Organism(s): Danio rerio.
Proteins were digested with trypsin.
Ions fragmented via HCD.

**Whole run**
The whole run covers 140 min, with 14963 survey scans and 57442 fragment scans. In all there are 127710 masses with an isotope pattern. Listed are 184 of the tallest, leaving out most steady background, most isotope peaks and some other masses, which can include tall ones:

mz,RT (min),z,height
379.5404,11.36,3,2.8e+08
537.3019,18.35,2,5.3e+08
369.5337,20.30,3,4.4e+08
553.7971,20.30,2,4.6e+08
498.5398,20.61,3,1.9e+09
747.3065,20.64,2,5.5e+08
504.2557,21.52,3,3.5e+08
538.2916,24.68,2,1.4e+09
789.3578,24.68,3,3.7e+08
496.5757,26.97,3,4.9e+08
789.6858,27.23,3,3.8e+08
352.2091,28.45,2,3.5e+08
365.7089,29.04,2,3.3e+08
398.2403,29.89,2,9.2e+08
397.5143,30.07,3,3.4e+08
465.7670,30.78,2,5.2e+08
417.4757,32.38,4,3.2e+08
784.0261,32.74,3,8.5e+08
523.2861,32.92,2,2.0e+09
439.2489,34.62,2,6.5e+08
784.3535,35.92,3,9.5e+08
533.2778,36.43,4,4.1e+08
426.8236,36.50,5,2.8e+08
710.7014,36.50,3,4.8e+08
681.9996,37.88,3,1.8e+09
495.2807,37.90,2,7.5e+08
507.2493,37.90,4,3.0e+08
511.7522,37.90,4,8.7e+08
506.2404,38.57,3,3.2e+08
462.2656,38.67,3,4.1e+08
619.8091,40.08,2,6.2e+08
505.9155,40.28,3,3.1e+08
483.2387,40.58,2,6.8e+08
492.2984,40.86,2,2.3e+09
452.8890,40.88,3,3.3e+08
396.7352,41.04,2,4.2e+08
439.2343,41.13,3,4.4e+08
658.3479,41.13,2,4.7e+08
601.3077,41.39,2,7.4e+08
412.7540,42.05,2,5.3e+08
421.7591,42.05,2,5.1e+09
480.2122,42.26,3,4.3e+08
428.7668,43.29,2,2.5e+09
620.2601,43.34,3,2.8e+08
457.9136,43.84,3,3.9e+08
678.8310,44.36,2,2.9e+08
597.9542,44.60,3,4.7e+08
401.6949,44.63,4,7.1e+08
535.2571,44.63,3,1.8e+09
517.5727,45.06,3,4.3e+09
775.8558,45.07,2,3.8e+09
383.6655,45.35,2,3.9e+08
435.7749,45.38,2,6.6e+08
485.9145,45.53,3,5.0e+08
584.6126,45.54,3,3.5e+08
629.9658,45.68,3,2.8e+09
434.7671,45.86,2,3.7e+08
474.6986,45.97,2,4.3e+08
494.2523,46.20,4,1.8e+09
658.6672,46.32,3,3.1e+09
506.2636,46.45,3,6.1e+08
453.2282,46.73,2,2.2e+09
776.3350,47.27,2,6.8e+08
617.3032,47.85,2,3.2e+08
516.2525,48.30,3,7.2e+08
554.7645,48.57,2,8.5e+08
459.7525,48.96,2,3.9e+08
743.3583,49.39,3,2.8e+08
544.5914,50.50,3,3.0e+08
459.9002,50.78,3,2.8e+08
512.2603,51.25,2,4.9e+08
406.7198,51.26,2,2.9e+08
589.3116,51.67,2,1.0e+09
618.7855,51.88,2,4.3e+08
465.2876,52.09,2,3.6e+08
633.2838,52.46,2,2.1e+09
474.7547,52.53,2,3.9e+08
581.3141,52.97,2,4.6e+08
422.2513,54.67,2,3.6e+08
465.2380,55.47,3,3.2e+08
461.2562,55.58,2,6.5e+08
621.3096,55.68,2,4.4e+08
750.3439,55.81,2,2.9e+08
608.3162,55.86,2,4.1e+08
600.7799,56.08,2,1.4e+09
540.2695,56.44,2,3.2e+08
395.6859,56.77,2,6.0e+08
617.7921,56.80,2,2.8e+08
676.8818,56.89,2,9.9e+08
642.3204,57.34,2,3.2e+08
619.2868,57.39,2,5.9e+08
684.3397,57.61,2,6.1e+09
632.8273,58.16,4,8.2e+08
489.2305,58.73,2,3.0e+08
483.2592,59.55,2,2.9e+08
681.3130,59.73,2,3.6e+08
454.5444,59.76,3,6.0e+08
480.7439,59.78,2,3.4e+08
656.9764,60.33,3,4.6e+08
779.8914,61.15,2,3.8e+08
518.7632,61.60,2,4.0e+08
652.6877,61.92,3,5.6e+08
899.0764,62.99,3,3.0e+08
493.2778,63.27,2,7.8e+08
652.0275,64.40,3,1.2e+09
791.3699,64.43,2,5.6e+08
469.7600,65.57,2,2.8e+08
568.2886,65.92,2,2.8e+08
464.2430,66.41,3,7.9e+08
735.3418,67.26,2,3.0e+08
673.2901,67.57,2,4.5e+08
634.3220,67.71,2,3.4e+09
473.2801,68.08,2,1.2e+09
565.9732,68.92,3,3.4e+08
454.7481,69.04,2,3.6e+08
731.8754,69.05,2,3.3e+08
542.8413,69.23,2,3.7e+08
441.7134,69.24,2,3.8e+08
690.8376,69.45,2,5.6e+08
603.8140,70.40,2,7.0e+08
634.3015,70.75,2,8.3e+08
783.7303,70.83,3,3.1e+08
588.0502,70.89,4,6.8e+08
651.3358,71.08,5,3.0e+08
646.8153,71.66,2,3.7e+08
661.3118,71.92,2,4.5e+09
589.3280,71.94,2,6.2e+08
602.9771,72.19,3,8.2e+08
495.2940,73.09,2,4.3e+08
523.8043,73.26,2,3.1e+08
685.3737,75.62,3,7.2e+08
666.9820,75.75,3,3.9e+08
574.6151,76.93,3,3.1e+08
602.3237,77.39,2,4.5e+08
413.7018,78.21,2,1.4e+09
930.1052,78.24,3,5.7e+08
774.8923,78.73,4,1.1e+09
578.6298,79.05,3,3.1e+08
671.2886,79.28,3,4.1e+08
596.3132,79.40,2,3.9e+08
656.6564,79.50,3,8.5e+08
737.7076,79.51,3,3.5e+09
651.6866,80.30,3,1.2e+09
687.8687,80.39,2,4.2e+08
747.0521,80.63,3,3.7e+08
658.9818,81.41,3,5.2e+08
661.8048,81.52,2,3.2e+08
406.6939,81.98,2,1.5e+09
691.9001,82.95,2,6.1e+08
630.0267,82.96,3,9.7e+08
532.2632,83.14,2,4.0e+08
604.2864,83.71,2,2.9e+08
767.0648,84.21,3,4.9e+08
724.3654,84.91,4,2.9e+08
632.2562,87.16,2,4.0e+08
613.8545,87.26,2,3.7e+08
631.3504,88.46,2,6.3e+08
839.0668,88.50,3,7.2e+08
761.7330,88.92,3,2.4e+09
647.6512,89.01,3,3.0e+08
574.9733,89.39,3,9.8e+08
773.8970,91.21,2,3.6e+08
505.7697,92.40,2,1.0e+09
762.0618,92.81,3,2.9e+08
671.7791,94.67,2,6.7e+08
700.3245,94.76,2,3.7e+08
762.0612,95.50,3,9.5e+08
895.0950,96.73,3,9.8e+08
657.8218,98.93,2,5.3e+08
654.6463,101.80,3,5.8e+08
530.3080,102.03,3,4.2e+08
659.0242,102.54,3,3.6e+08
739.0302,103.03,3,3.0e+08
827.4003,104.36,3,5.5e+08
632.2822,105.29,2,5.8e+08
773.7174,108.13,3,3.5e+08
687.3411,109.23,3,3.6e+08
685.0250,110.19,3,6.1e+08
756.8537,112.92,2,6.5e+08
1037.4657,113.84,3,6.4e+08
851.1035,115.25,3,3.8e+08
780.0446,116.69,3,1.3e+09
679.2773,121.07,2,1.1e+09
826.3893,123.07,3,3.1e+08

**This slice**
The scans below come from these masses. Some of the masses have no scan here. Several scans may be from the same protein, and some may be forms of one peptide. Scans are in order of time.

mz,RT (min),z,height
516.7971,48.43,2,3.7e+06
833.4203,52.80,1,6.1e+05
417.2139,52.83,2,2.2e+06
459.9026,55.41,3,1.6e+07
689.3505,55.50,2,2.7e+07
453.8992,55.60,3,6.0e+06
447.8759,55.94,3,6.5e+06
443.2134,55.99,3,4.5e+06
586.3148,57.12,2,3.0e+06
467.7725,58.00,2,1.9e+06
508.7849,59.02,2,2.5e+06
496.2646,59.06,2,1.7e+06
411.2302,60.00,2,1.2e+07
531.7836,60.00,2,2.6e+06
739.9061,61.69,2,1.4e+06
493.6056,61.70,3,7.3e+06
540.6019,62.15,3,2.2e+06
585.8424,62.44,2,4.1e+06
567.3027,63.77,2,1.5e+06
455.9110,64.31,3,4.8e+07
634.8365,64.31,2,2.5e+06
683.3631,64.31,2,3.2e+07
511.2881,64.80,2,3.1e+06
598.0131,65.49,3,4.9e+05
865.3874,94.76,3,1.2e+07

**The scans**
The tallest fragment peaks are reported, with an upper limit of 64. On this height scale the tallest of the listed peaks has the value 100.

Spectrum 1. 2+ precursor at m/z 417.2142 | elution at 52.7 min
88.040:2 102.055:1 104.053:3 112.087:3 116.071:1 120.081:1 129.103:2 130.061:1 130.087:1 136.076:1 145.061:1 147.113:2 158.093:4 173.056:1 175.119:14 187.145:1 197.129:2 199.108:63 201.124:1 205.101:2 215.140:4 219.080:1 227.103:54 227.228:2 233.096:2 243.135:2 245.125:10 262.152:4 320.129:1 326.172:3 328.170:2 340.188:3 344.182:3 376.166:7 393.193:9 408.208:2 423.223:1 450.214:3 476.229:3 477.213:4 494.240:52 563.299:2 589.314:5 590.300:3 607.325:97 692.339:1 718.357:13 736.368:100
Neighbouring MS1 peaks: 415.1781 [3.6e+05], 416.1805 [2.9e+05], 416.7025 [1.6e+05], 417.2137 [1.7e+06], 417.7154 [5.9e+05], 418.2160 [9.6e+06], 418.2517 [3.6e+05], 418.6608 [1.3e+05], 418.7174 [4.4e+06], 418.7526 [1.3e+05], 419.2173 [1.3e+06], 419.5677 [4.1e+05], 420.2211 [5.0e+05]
Leading candidate: PEITMSR (0.99)
Marked peaks: 175.119 [y1], 262.152 [y2], 393.193 [y3], 494.240 [y4], 607.325 [y5], 736.368 [y6], 227.103 [b2], 340.188 [b3], 158.093 [y1-NH3], 245.125 [y2-NH3], 376.166 [y3-NH3], 476.229 [y4-H2O], 477.213 [y4-NH3], 589.314 [y5-H2O], 590.300 [y5-NH3], 718.357 [y6-H2O], 423.223 [b4-H2O], 199.108 [a2], 408.208 [prec-H2O 2+], 187.145 [int. IT-CO], 197.129 [int. IT-H2O], 205.101 [int. TM-CO], 215.140 [int. IT], 219.080 [int. MS], 233.096 [int. TM], 243.135 [int. EI], 320.129 [int. TMS], 326.172 [int. EIT-H2O], 344.182 [int. EIT], 102.055 [Imm-E], 104.053 [Imm-M], 112.087 [Imm-R-NH3]

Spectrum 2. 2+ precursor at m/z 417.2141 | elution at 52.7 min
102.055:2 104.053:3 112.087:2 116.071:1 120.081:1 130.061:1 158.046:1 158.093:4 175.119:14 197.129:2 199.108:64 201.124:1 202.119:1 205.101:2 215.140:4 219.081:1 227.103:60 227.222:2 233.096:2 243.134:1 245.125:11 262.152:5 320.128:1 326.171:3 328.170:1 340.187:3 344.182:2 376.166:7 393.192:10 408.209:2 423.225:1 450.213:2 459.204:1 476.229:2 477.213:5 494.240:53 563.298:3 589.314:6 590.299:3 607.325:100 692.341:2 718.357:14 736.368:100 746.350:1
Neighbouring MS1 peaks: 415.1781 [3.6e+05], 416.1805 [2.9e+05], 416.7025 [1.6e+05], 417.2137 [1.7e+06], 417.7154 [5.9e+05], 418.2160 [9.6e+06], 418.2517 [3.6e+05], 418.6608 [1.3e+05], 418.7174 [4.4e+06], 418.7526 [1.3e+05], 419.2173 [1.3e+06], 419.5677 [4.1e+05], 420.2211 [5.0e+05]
The same precursor as scan 1 and at about the same time. Shared peaks include scan 1's b2, b3, y1, y2, y3, y4, y5 and y6.
Leading candidate: PEITMSR (0.99)
Marked peaks: 175.119 [y1], 262.152 [y2], 393.192 [y3], 494.240 [y4], 607.325 [y5], 736.368 [y6], 227.103 [b2], 340.187 [b3], 158.093 [y1-NH3], 245.125 [y2-NH3], 376.166 [y3-NH3], 476.229 [y4-H2O], 477.213 [y4-NH3], 589.314 [y5-H2O], 590.299 [y5-NH3], 718.357 [y6-H2O], 423.225 [b4-H2O], 199.108 [a2], 408.209 [prec-H2O 2+], 197.129 [int. IT-H2O], 205.101 [int. TM-CO], 215.140 [int. IT], 219.081 [int. MS], 233.096 [int. TM], 243.134 [int. EI], 320.128 [int. TMS], 326.171 [int. EIT-H2O], 344.182 [int. EIT], 102.055 [Imm-E], 104.053 [Imm-M], 112.087 [Imm-R-NH3]

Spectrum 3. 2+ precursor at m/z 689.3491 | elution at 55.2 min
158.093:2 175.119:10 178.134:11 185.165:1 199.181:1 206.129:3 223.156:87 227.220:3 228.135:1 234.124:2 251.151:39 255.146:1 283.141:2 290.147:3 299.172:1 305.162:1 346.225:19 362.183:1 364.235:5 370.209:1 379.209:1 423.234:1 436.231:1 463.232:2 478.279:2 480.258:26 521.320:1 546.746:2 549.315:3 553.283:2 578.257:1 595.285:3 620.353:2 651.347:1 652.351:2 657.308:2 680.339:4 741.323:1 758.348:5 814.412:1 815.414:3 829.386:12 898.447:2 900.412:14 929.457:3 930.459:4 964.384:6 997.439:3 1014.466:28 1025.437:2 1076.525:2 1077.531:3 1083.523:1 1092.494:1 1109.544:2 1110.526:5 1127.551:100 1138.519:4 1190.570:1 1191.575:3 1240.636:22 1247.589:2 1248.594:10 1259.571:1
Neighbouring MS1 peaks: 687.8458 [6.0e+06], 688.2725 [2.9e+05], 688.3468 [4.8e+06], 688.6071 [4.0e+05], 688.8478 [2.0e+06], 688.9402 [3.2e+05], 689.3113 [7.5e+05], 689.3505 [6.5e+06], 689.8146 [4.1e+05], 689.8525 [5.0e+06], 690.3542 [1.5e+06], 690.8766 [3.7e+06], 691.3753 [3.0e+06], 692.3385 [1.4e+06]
Leading candidate: HILNAAYN[Deamidated]TGFR (0.99)
Marked peaks: 175.119 [y1], 379.209 [y3], 480.258 [y4], 595.285 [y5], 758.348 [y6], 829.386 [y7], 1014.466 [y9], 1127.551 [y10], 1240.636 [y11], 251.151 [b2], 364.235 [b3], 478.279 [b4], 549.315 [b5], 620.353 [b6], 898.447 [b8], 158.093 [y1-NH3], 305.162 [y2-NH3], 362.183 [y3-NH3], 463.232 [y4-NH3], 578.257 [y5-NH3], 741.323 [y6-NH3], 997.439 [y9-NH3], 1109.544 [y10-H2O], 1110.526 [y10-NH3], 346.225 [b3-H2O], 223.156 [a2], 521.320 [a5], 680.339 [prec-H2O 2+], 228.135 [int. LN], 299.172 [int. LNA], 370.209 [int. LNAA]

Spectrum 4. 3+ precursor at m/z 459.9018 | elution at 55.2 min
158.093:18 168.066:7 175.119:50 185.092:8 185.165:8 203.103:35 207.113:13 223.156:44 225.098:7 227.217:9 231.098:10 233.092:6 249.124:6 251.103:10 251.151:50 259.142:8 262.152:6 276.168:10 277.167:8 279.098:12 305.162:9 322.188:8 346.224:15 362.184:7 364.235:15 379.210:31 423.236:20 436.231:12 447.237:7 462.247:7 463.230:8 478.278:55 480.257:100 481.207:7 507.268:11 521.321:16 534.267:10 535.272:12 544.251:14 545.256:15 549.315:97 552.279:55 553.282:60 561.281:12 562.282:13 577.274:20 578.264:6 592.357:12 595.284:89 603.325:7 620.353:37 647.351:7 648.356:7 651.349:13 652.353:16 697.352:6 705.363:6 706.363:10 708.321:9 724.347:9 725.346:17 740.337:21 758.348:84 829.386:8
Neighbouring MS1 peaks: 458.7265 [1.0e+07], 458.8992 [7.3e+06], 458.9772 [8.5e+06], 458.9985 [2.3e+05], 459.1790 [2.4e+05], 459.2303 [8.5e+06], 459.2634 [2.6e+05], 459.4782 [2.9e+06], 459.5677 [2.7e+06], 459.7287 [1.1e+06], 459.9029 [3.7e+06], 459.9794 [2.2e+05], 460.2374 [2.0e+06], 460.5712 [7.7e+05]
The same neutral mass as scan 3, in a different charge state and at about the same time. The peaks in common include that scan's b5, b6, y1, y3, y4, y5, y6 and y7.
Leading candidate: HILNAAYN[Deamidated]TGFR (0.99)
Marked peaks: 175.119 [y1], 322.188 [y2], 379.210 [y3], 480.257 [y4], 595.284 [y5], 758.348 [y6], 829.386 [y7], 251.151 [b2], 364.235 [b3], 478.278 [b4], 549.315 [b5], 620.353 [b6], 158.093 [y1-NH3], 305.162 [y2-NH3], 362.184 [y3-NH3], 462.247 [y4-H2O], 463.230 [y4-NH3], 577.274 [y5-H2O], 578.264 [y5-NH3], 740.337 [y6-H2O], 346.224 [b3-H2O], 603.325 [b6-NH3], 223.156 [a2], 521.321 [a5], 592.357 [a6], 251.103 [int. YN[Deamidated]-CO], 279.098 [int. YN[Deamidated]]

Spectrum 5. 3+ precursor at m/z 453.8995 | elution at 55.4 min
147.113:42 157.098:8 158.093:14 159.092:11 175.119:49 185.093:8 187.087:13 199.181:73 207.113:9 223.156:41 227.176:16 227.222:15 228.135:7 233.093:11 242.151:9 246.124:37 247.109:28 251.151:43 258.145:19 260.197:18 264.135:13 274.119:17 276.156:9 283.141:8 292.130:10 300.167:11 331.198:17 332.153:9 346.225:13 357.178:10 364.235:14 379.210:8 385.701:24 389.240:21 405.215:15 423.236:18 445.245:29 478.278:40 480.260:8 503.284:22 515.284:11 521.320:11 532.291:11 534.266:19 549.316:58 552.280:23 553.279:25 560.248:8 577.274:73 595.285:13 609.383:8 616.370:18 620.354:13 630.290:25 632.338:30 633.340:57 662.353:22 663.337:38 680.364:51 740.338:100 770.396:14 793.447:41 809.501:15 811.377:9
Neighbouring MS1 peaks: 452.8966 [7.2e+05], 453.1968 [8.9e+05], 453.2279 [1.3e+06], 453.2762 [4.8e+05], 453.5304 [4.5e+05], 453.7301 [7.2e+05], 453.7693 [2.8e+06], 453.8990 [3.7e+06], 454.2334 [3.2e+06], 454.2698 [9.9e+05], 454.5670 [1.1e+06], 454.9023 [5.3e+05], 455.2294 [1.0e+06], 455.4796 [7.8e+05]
Compared with scan 4, this peptide measures about 18.01 Da lighter. Shared peaks include scan 4's b2, b3, b4, b5, b6, y1, y3 and y4. Moved by the same mass: that scan's y5 to 577.274, y6 to 740.338, y7 to 811.377.
Leading candidate: HILNAAYN[Ammonia-loss]TGFR (0.75)
Marked peaks: 175.119 [y1], 379.210 [y3], 480.260 [y4], 577.274 [y5], 740.338 [y6], 811.377 [y7], 251.151 [b2], 364.235 [b3], 478.278 [b4], 549.316 [b5], 620.354 [b6], 158.093 [y1-NH3], 560.248 [y5-NH3], 346.225 [b3-H2O], 532.291 [b5-NH3], 223.156 [a2], 521.320 [a5]

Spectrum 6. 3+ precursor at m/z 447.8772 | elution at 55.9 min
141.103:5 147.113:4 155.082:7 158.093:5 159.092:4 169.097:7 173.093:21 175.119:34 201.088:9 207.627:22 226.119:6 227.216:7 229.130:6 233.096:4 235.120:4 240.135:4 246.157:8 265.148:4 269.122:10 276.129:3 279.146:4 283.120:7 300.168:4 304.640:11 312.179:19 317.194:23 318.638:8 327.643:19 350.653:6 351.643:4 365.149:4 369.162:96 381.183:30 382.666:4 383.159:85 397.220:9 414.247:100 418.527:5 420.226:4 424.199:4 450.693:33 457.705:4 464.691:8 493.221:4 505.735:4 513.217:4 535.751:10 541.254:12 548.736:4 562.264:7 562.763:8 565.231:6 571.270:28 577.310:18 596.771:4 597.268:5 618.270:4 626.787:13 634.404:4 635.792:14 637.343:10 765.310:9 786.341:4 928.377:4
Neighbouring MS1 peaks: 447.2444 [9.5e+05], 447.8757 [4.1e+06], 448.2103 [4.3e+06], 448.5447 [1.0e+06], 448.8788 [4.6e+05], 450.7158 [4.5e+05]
Leading candidate: AEAGVLGEYPAAR with a calcium ion in place of two protons (+37.947 Da) (unlocalised) (0.90)
Marked peaks: 175.119 [y1], 246.157 [y2], 317.194 [y3], 414.247 [y4], 207.627 [y4 2+], 577.310 [y5], 457.705 [y8 2+], 535.751 [y10 2+], 571.270 [y11 2+], 381.183 [y11 3+], 635.792 [y12 2+], 424.199 [y12 3+], 201.088 [b2], 765.310 [b8], 928.377 [b9], 158.093 [y1-NH3], 229.130 [y2-NH3], 300.168 [y3-NH3], 397.220 [y4-NH3], 562.264 [y11-H2O 2+], 562.763 [y11-NH3 2+], 626.787 [y12-H2O 2+], 173.093 [a2], 141.103 [int. PA-CO], 169.097 [int. PA], 240.135 [int. PAA]

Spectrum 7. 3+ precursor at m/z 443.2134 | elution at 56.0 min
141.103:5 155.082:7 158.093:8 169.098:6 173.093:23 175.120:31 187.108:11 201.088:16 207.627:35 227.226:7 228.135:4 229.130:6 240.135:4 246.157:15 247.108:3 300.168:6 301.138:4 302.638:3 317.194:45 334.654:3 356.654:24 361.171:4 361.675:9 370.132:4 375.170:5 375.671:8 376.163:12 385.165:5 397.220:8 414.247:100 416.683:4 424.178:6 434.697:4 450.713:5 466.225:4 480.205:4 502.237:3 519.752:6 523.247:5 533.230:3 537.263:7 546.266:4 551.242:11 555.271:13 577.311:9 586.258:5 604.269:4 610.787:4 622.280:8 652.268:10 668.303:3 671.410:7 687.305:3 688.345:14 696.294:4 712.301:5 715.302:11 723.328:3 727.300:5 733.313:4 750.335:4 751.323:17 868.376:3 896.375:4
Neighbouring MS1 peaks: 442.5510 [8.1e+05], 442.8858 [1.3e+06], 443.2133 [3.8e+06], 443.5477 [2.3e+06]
Against scan 6, this peptide measures about 13.99 Da lighter. The peaks in common include that scan's b2, y1, y2, y3, y4, y4 2+ and y5. Shifted by that mass, divided by the ion's charge: scan 6's b8 to 751.323, y8 2+ to 450.713.
Leading candidate: AEAGVLGEYPAAR, carrying an aluminium ion in place of three protons (+23.958 Da) at an undetermined site (0.90)
Marked peaks: 175.120 [y1], 246.157 [y2], 317.194 [y3], 414.247 [y4], 207.627 [y4 2+], 577.311 [y5], 450.713 [y8 2+], 201.088 [b2], 751.323 [b8], 158.093 [y1-NH3], 229.130 [y2-NH3], 300.168 [y3-NH3], 397.220 [y4-NH3], 712.301 [y6-H2O], 356.654 [y6-H2O 2+], 385.165 [y7-H2O 2+], 519.752 [y10-H2O 2+], 555.271 [y11-H2O 2+], 733.313 [b8-H2O], 896.375 [b9-H2O], 173.093 [a2], 723.328 [a8], 141.103 [int. PA-CO], 169.098 [int. PA], 228.135 [int. AGV], 240.135 [int. PAA]

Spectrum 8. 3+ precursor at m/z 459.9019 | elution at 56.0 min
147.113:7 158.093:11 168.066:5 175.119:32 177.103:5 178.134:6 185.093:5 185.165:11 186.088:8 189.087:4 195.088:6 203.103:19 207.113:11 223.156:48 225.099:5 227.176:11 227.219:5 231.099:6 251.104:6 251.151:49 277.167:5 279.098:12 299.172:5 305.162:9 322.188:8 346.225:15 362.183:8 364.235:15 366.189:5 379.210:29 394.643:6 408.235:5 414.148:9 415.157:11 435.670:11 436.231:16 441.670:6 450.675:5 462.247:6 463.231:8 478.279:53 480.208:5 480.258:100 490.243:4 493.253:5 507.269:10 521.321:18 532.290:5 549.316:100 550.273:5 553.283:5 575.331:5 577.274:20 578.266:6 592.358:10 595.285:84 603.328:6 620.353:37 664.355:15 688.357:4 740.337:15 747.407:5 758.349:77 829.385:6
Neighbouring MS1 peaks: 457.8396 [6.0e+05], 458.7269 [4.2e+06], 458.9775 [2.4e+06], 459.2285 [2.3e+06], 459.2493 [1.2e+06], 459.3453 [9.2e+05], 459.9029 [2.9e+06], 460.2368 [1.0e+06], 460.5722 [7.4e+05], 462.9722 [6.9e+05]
Same neutral mass as scan 3, at another charge. The peaks in common include scan 3's b5, b6, y1, y3, y4, y5, y6 and y7.
Leading candidate: HILNAAYN[Deamidated]TGFR (0.99)
Marked peaks: 175.119 [y1], 322.188 [y2], 379.210 [y3], 480.258 [y4], 595.285 [y5], 758.349 [y6], 829.385 [y7], 251.151 [b2], 364.235 [b3], 478.279 [b4], 549.316 [b5], 620.353 [b6], 158.093 [y1-NH3], 305.162 [y2-NH3], 362.183 [y3-NH3], 462.247 [y4-H2O], 463.231 [y4-NH3], 577.274 [y5-H2O], 740.337 [y6-H2O], 346.225 [b3-H2O], 532.290 [b5-NH3], 603.328 [b6-NH3], 223.156 [a2], 521.321 [a5], 592.358 [a6], 186.088 [int. NA], 227.176 [int. IL], 251.104 [int. YN[Deamidated]-CO], 279.098 [int. YN[Deamidated]], 299.172 [int. LNA]

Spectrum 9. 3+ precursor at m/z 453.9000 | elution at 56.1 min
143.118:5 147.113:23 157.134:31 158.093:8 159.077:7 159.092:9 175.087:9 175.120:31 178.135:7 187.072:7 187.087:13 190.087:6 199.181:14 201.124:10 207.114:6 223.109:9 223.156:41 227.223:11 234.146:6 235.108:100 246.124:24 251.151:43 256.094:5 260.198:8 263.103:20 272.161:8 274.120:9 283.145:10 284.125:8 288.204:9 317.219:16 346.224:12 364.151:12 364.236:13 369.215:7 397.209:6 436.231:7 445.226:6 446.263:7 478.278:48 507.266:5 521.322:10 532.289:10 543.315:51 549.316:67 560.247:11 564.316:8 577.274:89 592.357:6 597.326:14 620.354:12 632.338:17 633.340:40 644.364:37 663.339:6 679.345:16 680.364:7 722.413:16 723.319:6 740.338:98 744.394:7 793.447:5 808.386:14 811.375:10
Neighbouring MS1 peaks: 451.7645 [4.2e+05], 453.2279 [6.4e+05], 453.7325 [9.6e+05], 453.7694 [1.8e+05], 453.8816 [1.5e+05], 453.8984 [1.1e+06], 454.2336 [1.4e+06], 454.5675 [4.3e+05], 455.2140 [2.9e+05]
Compared with scan 4, this peptide measures about 18.01 Da lighter. Recurring here: that scan's b2, b3, b4, b5, b6 and y1. Moved by the same mass: that scan's y5 to 577.274, y6 to 740.338, y7 to 811.375.
Leading candidate: HILNAAYN[Ammonia-loss]TGFR (0.65)
Marked peaks: 175.120 [y1], 577.274 [y5], 740.338 [y6], 811.375 [y7], 251.151 [b2], 364.236 [b3], 478.278 [b4], 549.316 [b5], 620.354 [b6], 158.093 [y1-NH3], 560.247 [y5-NH3], 346.224 [b3-H2O], 532.289 [b5-NH3], 223.156 [a2], 521.322 [a5], 592.357 [a6], 159.077 [int. TG], 207.114 [int. AY-CO], 235.108 [int. AY], 256.094 [int. N[Ammonia-loss]TG]

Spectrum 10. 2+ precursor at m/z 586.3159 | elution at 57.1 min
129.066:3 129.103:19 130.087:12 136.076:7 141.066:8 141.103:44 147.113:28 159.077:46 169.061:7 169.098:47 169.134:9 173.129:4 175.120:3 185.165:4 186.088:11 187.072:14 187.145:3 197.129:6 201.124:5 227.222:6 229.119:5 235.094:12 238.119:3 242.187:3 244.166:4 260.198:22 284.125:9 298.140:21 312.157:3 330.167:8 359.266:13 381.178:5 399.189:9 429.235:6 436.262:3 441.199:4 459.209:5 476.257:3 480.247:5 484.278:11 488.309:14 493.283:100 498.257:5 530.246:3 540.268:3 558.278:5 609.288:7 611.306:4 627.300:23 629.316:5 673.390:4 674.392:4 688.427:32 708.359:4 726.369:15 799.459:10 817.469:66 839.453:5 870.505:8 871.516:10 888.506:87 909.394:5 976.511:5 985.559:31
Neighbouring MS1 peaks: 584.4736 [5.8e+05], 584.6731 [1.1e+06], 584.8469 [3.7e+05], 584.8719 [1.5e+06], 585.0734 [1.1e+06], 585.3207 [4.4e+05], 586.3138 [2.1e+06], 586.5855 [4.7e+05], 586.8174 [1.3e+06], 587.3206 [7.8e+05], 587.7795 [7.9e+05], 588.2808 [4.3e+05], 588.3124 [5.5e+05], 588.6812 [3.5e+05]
Leading candidate: DAPAQ[Deamidated]TVEVLK (0.99)
Marked peaks: 147.113 [y1], 260.198 [y2], 359.266 [y3], 488.309 [y4], 688.427 [y6], 817.469 [y7], 888.506 [y8], 985.559 [y9], 493.283 [y9 2+], 187.072 [b2], 284.125 [b3], 129.103 [y1-H2O], 130.087 [y1-NH3], 242.187 [y2-H2O], 799.459 [y7-H2O], 484.278 [y9-H2O 2+], 169.061 [b2-H2O], 159.077 [a2], 141.103 [int. AP-CO], 169.098 [int. AP], 173.129 [int. TV-CO], 201.124 [int. TV], 229.119 [int. VE], 298.140 [int. PAQ[Deamidated]], 312.157 [int. Q[Deamidated]TV-H2O], 330.167 [int. Q[Deamidated]TV], 399.189 [int. PAQ[Deamidated]T], 429.235 [int. TVEV], 459.209 [int. Q[Deamidated]TVE], 498.257 [int. PAQ[Deamidated]TV], 627.300 [int. PAQ[Deamidated]TVE]

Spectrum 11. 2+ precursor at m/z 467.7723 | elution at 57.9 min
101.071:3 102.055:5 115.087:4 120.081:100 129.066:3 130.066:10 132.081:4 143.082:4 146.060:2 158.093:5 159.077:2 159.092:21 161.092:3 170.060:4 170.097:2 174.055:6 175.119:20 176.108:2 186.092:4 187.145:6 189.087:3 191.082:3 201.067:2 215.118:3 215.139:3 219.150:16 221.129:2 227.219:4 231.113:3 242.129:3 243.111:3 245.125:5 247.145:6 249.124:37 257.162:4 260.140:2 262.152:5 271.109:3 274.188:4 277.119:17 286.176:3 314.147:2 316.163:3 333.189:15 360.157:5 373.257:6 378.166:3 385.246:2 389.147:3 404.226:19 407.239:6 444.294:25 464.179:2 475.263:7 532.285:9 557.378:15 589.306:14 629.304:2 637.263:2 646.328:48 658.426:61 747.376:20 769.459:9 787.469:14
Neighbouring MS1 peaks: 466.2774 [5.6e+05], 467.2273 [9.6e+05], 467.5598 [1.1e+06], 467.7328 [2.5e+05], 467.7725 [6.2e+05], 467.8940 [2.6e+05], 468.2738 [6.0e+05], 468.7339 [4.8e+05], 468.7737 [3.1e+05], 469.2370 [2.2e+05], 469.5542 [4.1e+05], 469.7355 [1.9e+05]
Leading candidate: FETLAVVR (0.99)
Marked peaks: 175.119 [y1], 274.188 [y2], 373.257 [y3], 444.294 [y4], 557.378 [y5], 658.426 [y6], 787.469 [y7], 277.119 [b2], 378.166 [b3], 158.093 [y1-NH3], 257.162 [y2-NH3], 769.459 [y7-H2O], 360.157 [b3-H2O], 249.124 [a2], 187.145 [int. TL-CO], 215.139 [int. TL], 286.176 [int. TLA], 385.246 [int. TLAV], 102.055 [Imm-E], 120.081 [Imm-F]

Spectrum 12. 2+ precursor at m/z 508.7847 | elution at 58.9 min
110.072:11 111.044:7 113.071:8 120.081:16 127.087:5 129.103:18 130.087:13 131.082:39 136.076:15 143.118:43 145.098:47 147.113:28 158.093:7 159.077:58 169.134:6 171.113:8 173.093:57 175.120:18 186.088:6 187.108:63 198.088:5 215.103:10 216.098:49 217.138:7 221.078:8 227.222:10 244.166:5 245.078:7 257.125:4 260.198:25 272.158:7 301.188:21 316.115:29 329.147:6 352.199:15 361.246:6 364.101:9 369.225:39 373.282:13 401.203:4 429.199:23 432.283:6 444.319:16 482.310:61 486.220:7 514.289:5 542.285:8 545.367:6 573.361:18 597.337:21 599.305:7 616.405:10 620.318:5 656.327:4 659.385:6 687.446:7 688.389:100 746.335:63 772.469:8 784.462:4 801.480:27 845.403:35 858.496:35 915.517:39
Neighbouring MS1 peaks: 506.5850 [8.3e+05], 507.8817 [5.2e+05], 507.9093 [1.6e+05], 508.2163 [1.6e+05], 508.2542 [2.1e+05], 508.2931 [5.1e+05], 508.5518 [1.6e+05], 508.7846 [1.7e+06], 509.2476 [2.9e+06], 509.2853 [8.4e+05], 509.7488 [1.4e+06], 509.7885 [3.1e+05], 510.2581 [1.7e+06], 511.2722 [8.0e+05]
Leading candidate: TGGIN[Deamidated]EALLK (0.99)
Marked peaks: 147.113 [y1], 260.198 [y2], 373.282 [y3], 444.319 [y4], 573.361 [y5], 688.389 [y6], 801.480 [y7], 858.496 [y8], 915.517 [y9], 159.077 [b2], 216.098 [b3], 129.103 [y1-H2O], 130.087 [y1-NH3], 198.088 [b3-H2O], 131.082 [a2], 316.115 [int. N[Deamidated]EA], 429.199 [int. IN[Deamidated]EA]

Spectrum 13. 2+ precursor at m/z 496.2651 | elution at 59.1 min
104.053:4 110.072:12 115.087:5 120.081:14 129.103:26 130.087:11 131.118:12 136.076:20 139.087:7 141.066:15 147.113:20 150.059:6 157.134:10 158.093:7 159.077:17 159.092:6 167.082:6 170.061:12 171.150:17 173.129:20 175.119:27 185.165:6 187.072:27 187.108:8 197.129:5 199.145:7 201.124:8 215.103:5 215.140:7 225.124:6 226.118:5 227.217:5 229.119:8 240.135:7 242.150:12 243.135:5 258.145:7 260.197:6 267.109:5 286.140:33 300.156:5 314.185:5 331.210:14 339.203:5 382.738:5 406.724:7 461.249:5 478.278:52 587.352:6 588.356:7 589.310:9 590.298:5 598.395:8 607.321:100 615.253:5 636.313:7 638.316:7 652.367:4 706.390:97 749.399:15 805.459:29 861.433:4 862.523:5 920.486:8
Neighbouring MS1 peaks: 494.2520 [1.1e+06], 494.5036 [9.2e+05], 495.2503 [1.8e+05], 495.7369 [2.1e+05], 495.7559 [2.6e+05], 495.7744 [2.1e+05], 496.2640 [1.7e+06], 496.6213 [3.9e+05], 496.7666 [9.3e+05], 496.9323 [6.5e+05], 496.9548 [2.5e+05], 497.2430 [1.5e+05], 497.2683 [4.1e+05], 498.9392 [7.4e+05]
Leading candidate: ADVVEFGVR (0.99)
Marked peaks: 175.119 [y1], 331.210 [y3], 478.278 [y4], 607.321 [y5], 706.390 [y6], 805.459 [y7], 920.486 [y8], 187.072 [b2], 286.140 [b3], 158.093 [y1-NH3], 314.185 [y3-NH3], 461.249 [y4-NH3], 589.310 [y5-H2O], 590.298 [y5-NH3], 159.077 [a2], 258.145 [a3], 171.150 [int. VV-CO], 187.108 [int. DV-CO], 199.145 [int. VV], 201.124 [int. VE-CO], 215.103 [int. DV], 229.119 [int. VE], 120.081 [Imm-F]

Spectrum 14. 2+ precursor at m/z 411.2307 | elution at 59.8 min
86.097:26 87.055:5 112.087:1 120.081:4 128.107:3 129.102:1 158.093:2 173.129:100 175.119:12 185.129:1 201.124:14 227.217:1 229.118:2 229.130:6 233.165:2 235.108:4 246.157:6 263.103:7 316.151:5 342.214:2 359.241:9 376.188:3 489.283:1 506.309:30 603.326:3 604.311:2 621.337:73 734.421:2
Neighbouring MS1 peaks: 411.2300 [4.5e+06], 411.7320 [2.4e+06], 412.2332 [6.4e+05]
Leading candidate: SLN[Deamidated]FIAR (0.99)
Marked peaks: 175.119 [y1], 246.157 [y2], 359.241 [y3], 506.309 [y4], 621.337 [y5], 734.421 [y6], 201.124 [b2], 316.151 [b3], 158.093 [y1-NH3], 229.130 [y2-NH3], 342.214 [y3-NH3], 489.283 [y4-NH3], 604.311 [y5-NH3], 173.129 [a2], 185.129 [int. IA], 229.118 [int. LN[Deamidated]], 235.108 [int. N[Deamidated]F-CO], 263.103 [int. N[Deamidated]F], 376.188 [int. LN[Deamidated]F], 86.097 [Imm-L/I], 112.087 [Imm-R-NH3], 120.081 [Imm-F]

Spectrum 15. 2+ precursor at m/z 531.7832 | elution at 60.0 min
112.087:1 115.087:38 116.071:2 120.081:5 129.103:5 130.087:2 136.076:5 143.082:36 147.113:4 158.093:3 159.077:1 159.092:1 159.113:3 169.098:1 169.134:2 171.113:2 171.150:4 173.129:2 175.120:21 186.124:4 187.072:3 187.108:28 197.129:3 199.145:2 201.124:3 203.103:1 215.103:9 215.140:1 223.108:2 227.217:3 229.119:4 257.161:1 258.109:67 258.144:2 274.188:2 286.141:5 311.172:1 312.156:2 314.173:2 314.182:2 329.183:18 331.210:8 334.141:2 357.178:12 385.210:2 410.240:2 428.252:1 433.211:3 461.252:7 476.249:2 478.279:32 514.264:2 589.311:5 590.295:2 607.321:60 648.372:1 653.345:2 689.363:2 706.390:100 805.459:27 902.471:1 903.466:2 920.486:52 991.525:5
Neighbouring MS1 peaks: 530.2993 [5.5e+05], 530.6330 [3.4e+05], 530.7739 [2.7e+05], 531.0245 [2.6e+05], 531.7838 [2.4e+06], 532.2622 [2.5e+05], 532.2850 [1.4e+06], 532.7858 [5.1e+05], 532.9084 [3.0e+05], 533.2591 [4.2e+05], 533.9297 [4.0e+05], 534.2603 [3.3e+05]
Relative to scan 13, the neutral mass is about 71.04 Da heavier. Recurring here: that scan's y1, y3, y4, y5, y6, y7 and y8. Moved by the same mass: scan 13's b2 to 258.109 (b3 here), b3 to 357.178 (b4 here).
Leading candidate: AADVVEFGVR (0.99)
Marked peaks: 175.120 [y1], 274.188 [y2], 331.210 [y3], 478.279 [y4], 607.321 [y5], 706.390 [y6], 805.459 [y7], 920.486 [y8], 991.525 [y9], 143.082 [b2], 258.109 [b3], 357.178 [b4], 158.093 [y1-NH3], 257.161 [y2-NH3], 314.182 [y3-NH3], 461.252 [y4-NH3], 589.311 [y5-H2O], 590.295 [y5-NH3], 689.363 [y6-NH3], 902.471 [y8-H2O], 903.466 [y8-NH3], 115.087 [a2], 329.183 [a4], 159.077 [int. AD-CO], 171.150 [int. VV-CO], 187.072 [int. AD], 187.108 [int. DV-CO], 199.145 [int. VV], 201.124 [int. VE-CO], 215.103 [int. DV], 229.119 [int. VE], 286.141 [int. ADV], 314.173 [int. DVV], 334.141 [int. EFG], 385.210 [int. ADVV], 433.211 [int. VEFG], 112.087 [Imm-R-NH3], 120.081 [Imm-F]

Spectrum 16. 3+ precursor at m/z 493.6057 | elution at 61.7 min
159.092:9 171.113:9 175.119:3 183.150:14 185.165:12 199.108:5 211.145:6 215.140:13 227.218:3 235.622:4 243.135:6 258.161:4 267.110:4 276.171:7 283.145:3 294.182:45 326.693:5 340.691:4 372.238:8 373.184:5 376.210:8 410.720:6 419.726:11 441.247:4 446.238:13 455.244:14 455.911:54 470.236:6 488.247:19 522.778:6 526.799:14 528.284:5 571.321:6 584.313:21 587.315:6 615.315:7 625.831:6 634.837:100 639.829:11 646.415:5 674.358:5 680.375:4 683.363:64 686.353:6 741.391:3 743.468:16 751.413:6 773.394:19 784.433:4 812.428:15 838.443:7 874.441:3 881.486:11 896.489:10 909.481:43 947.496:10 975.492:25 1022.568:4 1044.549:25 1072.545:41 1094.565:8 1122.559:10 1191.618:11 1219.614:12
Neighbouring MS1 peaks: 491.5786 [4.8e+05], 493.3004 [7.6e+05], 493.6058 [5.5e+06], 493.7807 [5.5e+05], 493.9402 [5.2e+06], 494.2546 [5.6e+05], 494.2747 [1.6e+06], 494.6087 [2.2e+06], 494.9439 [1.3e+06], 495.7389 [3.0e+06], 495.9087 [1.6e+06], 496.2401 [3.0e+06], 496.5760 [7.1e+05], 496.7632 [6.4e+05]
Leading candidate: LPTDRPLASAYFK (0.99)
Marked peaks: 294.182 [y2], 528.284 [y4], 615.315 [y5], 686.353 [y6], 896.489 [y8], 526.799 [y9 2+], 584.313 [y10 2+], 634.837 [y11 2+], 683.363 [y12 2+], 455.911 [y12 3+], 211.145 [b2], 680.375 [b6], 340.691 [b6 2+], 1022.568 [b10], 276.171 [y2-H2O], 625.831 [y11-H2O 2+], 674.358 [y12-H2O 2+], 183.150 [a2], 373.184 [int. TDR], 470.236 [int. PTDR]

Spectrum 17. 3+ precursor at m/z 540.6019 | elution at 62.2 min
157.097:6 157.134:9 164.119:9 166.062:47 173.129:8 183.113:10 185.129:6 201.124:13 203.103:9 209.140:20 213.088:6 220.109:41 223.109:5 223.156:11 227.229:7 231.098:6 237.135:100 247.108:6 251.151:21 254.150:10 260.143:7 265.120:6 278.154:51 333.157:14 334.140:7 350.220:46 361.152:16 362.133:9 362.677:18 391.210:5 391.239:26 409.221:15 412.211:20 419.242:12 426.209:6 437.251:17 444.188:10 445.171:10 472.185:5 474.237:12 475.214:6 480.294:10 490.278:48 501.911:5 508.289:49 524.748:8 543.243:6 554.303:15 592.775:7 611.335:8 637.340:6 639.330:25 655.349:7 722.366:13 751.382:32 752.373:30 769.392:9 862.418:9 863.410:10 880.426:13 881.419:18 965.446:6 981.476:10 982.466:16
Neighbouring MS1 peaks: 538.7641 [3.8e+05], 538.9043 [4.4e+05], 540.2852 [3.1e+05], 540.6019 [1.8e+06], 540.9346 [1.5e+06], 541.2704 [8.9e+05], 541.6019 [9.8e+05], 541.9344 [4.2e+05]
Leading candidate: VHLSAMTE[Dehydrated]NTYLMK (0.80); else VHLSAMT[Dehydrated]ENTYLMK (0.10)
The peaks do not settle the modification site.
Marked peaks for the first candidate: 278.154 [y2], 391.239 [y3], 554.303 [y4], 655.349 [y5], 769.392 [y6], 880.426 [y7], 981.476 [y8], 237.135 [b2], 350.220 [b3], 437.251 [b4], 508.289 [b5], 639.330 [b6], 426.209 [b8 2+], 965.446 [b9], 260.143 [y2-H2O], 637.340 [y5-H2O], 751.382 [y6-H2O], 752.373 [y6-NH3], 862.418 [y7-H2O], 419.242 [b4-H2O], 490.278 [b5-H2O], 722.366 [b7-H2O], 524.748 [b10-H2O 2+], 209.140 [a2], 480.294 [a5], 611.335 [a6], 173.129 [int. LS-CO], 183.113 [int. LS-H2O], 201.124 [int. LS], 213.088 [int. TE[Dehydrated]], 223.156 [int. HL-CO], 247.108 [int. TY-H2O], 251.151 [int. HL], 265.120 [int. TY], 409.221 [int. HLSA]

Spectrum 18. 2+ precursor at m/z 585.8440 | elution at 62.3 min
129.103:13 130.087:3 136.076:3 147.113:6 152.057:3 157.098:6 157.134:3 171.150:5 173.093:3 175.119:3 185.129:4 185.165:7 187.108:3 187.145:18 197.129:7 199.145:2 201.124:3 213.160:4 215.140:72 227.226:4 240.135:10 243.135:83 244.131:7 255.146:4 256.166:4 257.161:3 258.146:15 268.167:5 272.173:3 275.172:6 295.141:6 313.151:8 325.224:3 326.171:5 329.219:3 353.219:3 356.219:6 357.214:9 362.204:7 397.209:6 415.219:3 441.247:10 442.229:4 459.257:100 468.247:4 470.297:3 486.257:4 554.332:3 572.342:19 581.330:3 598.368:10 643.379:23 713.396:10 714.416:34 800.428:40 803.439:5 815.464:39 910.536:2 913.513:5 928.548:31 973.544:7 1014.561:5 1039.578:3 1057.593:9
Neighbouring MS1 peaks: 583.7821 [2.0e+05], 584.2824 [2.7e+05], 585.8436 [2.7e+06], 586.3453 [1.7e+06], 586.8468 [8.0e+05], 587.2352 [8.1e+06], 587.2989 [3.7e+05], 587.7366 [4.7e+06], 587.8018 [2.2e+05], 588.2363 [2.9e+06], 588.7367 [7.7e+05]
Leading candidate: IELTAALPSQK (0.99)
Marked peaks: 147.113 [y1], 275.172 [y2], 362.204 [y3], 459.257 [y4], 572.342 [y5], 643.379 [y6], 714.416 [y7], 815.464 [y8], 928.548 [y9], 1057.593 [y10], 243.135 [b2], 356.219 [b3], 129.103 [y1-H2O], 130.087 [y1-NH3], 257.161 [y2-H2O], 258.146 [y2-NH3], 441.247 [y4-H2O], 442.229 [y4-NH3], 554.332 [y5-H2O], 910.536 [y9-H2O], 1039.578 [y10-H2O], 581.330 [b6-H2O], 215.140 [a2], 157.134 [int. AL-CO], 173.093 [int. TA], 185.129 [int. AL], 244.131 [int. TAA], 256.166 [int. AAL], 295.141 [int. PSQ-H2O], 313.151 [int. PSQ], 353.219 [int. AALP], 357.214 [int. LTAA], 415.219 [int. ELTA]

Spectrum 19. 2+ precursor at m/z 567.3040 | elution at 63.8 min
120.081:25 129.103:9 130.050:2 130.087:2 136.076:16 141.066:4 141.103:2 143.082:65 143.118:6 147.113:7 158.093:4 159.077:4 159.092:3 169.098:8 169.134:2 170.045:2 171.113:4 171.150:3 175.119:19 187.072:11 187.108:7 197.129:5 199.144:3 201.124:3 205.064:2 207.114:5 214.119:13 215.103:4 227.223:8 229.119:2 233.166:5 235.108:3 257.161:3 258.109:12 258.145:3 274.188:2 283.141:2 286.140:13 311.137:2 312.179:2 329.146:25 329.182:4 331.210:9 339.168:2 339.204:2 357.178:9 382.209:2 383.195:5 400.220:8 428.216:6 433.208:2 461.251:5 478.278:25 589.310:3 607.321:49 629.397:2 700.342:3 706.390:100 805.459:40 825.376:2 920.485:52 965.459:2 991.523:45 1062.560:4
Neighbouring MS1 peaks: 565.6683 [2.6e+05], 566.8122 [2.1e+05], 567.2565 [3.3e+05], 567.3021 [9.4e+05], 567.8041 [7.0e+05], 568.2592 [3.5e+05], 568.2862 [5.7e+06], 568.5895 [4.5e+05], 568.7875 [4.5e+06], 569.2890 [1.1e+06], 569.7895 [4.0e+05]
Relative to scan 15, the neutral mass is about 71.04 Da heavier. Shared peaks include that scan's y2, y3, y4, y5, y6, y7, y8 and y9. Moved by the same mass: scan 15's b3 to 329.146 (b4 here), b4 to 428.216 (b5 here).
Leading candidate: AAADVVEFGVR (0.99)
Marked peaks: 175.119 [y1], 274.188 [y2], 331.210 [y3], 478.278 [y4], 607.321 [y5], 706.390 [y6], 805.459 [y7], 920.485 [y8], 991.523 [y9], 1062.560 [y10], 143.082 [b2], 214.119 [b3], 329.146 [b4], 428.216 [b5], 158.093 [y1-NH3], 257.161 [y2-NH3], 461.251 [y4-NH3], 589.310 [y5-H2O], 311.137 [b4-H2O], 400.220 [a5], 159.077 [int. AD-CO], 171.150 [int. VV-CO], 187.072 [int. AD], 187.108 [int. DV-CO], 199.144 [int. VV], 201.124 [int. VE-CO], 215.103 [int. DV], 229.119 [int. VE], 258.109 [int. AAD], 286.140 [int. ADV], 357.178 [int. AADV], 433.208 [int. VEFG], 120.081 [Imm-F]

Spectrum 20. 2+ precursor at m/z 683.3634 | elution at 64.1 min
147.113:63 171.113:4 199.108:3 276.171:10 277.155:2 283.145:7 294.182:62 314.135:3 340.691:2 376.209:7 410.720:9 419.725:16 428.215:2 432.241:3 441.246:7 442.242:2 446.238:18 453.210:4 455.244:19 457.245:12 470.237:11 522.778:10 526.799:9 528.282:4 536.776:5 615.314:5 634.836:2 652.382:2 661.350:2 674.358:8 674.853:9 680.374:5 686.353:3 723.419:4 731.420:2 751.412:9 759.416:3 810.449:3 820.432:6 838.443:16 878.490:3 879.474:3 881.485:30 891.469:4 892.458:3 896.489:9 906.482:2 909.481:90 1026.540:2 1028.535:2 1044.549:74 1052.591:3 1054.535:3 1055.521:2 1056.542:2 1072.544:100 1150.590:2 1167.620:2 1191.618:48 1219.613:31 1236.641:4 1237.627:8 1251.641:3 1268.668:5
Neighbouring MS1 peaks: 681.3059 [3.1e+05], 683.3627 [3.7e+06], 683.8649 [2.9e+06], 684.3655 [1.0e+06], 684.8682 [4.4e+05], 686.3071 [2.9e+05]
Relative to scan 16, this peptide measures about 113.08 Da lighter. Recurring here: scan 16's y2, y4, y5, y6, y8, y9 2+ and y11 2+. Moved by the same mass: scan 16's b10 to 909.481 (b9 here).
Leading candidate: PTDRPLASAYFK (0.99)
Marked peaks: 147.113 [y1], 294.182 [y2], 457.245 [y3], 528.282 [y4], 615.314 [y5], 686.353 [y6], 896.489 [y8], 1052.591 [y9], 526.799 [y9 2+], 1167.620 [y10], 1268.668 [y11], 634.836 [y11 2+], 199.108 [b2], 314.135 [b3], 470.237 [b4], 680.374 [b6], 340.691 [b6 2+], 751.412 [b7], 376.209 [b7 2+], 838.443 [b8], 419.725 [b8 2+], 909.481 [b9], 455.244 [b9 2+], 1072.544 [b10], 536.776 [b10 2+], 1219.613 [b11], 276.171 [y2-H2O], 277.155 [y2-NH3], 1150.590 [y10-NH3], 1251.641 [y11-NH3], 453.210 [b4-NH3], 820.432 [b8-H2O], 410.720 [b8-H2O 2+], 891.469 [b9-H2O], 892.458 [b9-NH3], 446.238 [b9-H2O 2+], 1054.535 [b10-H2O], 1055.521 [b10-NH3], 171.113 [a2], 442.242 [a4], 652.382 [a6], 723.419 [a7], 810.449 [a8], 881.485 [a9], 1044.549 [a10], 1191.618 [a11], 674.358 [prec-H2O 2+], 674.853 [prec-NH3 2+]

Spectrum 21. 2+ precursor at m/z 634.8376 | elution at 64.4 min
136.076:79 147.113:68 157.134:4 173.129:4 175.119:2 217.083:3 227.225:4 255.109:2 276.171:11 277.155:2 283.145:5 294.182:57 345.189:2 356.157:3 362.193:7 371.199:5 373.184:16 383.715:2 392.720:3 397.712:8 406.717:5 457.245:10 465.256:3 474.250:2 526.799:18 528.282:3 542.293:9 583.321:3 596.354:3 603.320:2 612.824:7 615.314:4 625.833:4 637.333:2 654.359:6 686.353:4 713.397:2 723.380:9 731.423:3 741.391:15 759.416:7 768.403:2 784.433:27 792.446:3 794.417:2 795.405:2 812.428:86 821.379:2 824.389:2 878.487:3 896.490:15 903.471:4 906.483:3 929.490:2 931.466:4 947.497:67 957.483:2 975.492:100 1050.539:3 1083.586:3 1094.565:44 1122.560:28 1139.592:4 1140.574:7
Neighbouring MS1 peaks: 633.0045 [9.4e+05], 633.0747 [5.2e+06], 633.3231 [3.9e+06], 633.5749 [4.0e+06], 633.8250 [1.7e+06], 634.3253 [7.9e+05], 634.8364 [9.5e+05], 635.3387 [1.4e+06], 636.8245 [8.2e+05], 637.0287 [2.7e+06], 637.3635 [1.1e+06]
Compared with scan 20, this peptide measures about 97.05 Da lighter. The two peak together, so the shorter may have broken off the longer in the ion source. Shared peaks include scan 20's y1, y2, y3, y4, y5, y6, y8 and y9 2+. Shifted by that mass: that scan's b3 to 217.083 (b2 here), b4 to 373.184 (b3 here), b6 to 583.321 (b5 here), b7 to 654.359 (b6 here), b8 to 741.391 (b7 here).
Leading candidate: TDRPLASAYFK (0.99)
Marked peaks: 147.113 [y1], 294.182 [y2], 457.245 [y3], 528.282 [y4], 615.314 [y5], 686.353 [y6], 896.490 [y8], 526.799 [y9 2+], 217.083 [b2], 373.184 [b3], 583.321 [b5], 654.359 [b6], 741.391 [b7], 371.199 [b7 2+], 812.428 [b8], 406.717 [b8 2+], 975.492 [b9], 1122.560 [b10], 276.171 [y2-H2O], 277.155 [y2-NH3], 878.487 [y8-H2O], 356.157 [b3-NH3], 637.333 [b6-NH3], 723.380 [b7-H2O], 362.193 [b7-H2O 2+], 794.417 [b8-H2O], 795.405 [b8-NH3], 397.712 [b8-H2O 2+], 957.483 [b9-H2O], 345.189 [a3], 713.397 [a7], 784.433 [a8], 947.497 [a9], 1094.565 [a10], 625.833 [prec-H2O 2+], 603.320 [int. PLASAY], 136.076 [Imm-Y]

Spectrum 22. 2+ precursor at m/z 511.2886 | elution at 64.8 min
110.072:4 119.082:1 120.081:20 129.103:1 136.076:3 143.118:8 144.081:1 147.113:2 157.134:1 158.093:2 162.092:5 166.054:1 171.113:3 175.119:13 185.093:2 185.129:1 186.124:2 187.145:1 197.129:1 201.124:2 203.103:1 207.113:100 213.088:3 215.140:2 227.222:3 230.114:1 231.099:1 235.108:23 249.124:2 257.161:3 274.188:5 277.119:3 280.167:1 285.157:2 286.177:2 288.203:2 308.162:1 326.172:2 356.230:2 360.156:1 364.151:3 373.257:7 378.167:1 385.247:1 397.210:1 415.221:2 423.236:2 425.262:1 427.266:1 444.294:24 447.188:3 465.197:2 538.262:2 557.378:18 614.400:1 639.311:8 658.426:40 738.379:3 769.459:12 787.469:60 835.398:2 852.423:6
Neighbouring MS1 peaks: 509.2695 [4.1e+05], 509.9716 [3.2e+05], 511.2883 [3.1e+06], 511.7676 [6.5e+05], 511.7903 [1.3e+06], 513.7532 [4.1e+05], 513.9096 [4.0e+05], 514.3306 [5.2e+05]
Compared with scan 11, the neutral mass is about 87.03 Da heavier. Recurring here: that scan's y1, y2, y3, y4, y5, y6 and y7. Shifted by that mass: that scan's b2 to 364.151 (b3 here), b3 to 465.197 (b4 here).
Leading candidate: SFETLAVVR (0.99)
Marked peaks: 175.119 [y1], 274.188 [y2], 373.257 [y3], 444.294 [y4], 557.378 [y5], 658.426 [y6], 787.469 [y7], 235.108 [b2], 364.151 [b3], 465.197 [b4], 158.093 [y1-NH3], 257.161 [y2-NH3], 356.230 [y3-NH3], 427.266 [y4-NH3], 769.459 [y7-H2O], 447.188 [b4-H2O], 207.113 [a2], 143.118 [int. AV-CO], 157.134 [int. LA-CO], 171.113 [int. AV], 185.129 [int. LA], 187.145 [int. TL-CO], 197.129 [int. TL-H2O], 203.103 [int. ET-CO], 213.088 [int. ET-H2O], 215.140 [int. TL], 231.099 [int. ET], 249.124 [int. FE-CO], 277.119 [int. FE], 286.177 [int. TLA], 360.156 [int. FET-H2O], 378.167 [int. FET], 385.247 [int. TLAV], 415.221 [int. ETLA], 120.081 [Imm-F]

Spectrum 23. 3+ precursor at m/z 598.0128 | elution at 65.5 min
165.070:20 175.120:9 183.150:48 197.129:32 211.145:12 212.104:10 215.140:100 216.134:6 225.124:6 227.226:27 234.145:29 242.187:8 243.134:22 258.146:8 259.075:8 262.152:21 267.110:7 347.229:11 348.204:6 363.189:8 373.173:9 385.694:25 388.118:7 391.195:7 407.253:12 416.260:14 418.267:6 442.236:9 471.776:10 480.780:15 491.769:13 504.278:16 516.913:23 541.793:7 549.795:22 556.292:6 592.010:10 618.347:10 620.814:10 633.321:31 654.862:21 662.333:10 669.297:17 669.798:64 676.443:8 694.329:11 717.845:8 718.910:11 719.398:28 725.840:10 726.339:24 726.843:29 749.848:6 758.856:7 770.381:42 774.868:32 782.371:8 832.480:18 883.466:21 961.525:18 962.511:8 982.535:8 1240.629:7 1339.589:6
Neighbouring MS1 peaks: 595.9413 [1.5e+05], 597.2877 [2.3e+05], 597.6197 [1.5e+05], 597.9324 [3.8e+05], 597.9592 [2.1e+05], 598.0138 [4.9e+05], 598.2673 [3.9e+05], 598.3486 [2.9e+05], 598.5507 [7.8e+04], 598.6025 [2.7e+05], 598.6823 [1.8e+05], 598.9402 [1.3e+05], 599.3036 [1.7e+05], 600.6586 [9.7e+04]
Leading candidate: ELLKPIHEITAEAISK (0.99)
Marked peaks: 234.145 [y2], 347.229 [y3], 418.267 [y4], 618.347 [y6], 719.398 [y7], 832.480 [y8], 961.525 [y9], 549.795 [y10 2+], 654.862 [y12 2+], 718.910 [y13 2+], 243.134 [b2], 416.260 [b7 2+], 480.780 [b8 2+], 216.134 [y2-H2O], 225.124 [b2-H2O], 676.443 [b6-H2O], 407.253 [b7-H2O 2+], 471.776 [b8-H2O 2+], 215.140 [a2], 592.010 [prec-H2O 3+], 348.204 [int. PIH], 373.173 [int. TAEA]

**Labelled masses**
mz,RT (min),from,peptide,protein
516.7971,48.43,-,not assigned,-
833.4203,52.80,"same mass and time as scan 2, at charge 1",PEITMSR,a variant or close relative of vtg1
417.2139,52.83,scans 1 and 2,PEITMSR,a variant or close relative of vtg1
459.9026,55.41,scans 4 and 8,HILNAAYN[Deamidated]TGFR,a variant or close relative of vtg1
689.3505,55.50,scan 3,HILNAAYN[Deamidated]TGFR,a variant or close relative of vtg1
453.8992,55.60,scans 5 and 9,HILNAAYN[Ammonia-loss]TGFR (uncertain),"a variant or close relative of vtg1, if the peptide is right"
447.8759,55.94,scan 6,AEAGVLGEYPAAR + a calcium ion in place of two protons (+37.947 Da) (site open),a variant or close relative of vtg1
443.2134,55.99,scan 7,AEAGVLGEYPAAR with an aluminium ion in place of three protons (+23.958 Da); the site is not settled,a variant or close relative of vtg1
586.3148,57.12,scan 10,DAPAQ[Deamidated]TVEVLK,a variant or close relative of vtg1
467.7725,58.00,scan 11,FETLAVVR,a variant or close relative of vtg1
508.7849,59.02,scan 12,TGGIN[Deamidated]EALLK,a variant or close relative of vtg1
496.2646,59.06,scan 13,ADVVEFGVR,a variant or close relative of vtg1
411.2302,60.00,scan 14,SLN[Deamidated]FIAR,a variant or close relative of vtg1
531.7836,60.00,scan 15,AADVVEFGVR,a variant or close relative of vtg1
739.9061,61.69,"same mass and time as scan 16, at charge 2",LPTDRPLASAYFK,a variant or close relative of vtg1
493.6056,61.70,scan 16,LPTDRPLASAYFK,a variant or close relative of vtg1
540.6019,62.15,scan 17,VHLSAMTE[Dehydrated]NTYLMK (site uncertain),a variant or close relative of vtg1
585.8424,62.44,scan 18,IELTAALPSQK,a variant or close relative of vtg1
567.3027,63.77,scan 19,AAADVVEFGVR,a variant or close relative of vtg1
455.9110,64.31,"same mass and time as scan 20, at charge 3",PTDRPLASAYFK,a variant or close relative of vtg1
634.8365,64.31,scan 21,TDRPLASAYFK,a variant or close relative of vtg1
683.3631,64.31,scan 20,PTDRPLASAYFK,a variant or close relative of vtg1
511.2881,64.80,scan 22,SFETLAVVR,a variant or close relative of vtg1
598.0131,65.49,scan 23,ELLKPIHEITAEAISK,a variant or close relative of vtg1
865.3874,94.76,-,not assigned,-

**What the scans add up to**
- Scans 1, 2, 3, 4, 6, 7, 8, 10, 11, 12, 13, 14, 15, 16, 17, 18, 19, 20, 21, 22 and 23: 17 peptides of Vitellogenin 1 (vtg1, Q1LWN2) or of its close relatives. Scans 5 and 9 may belong here too.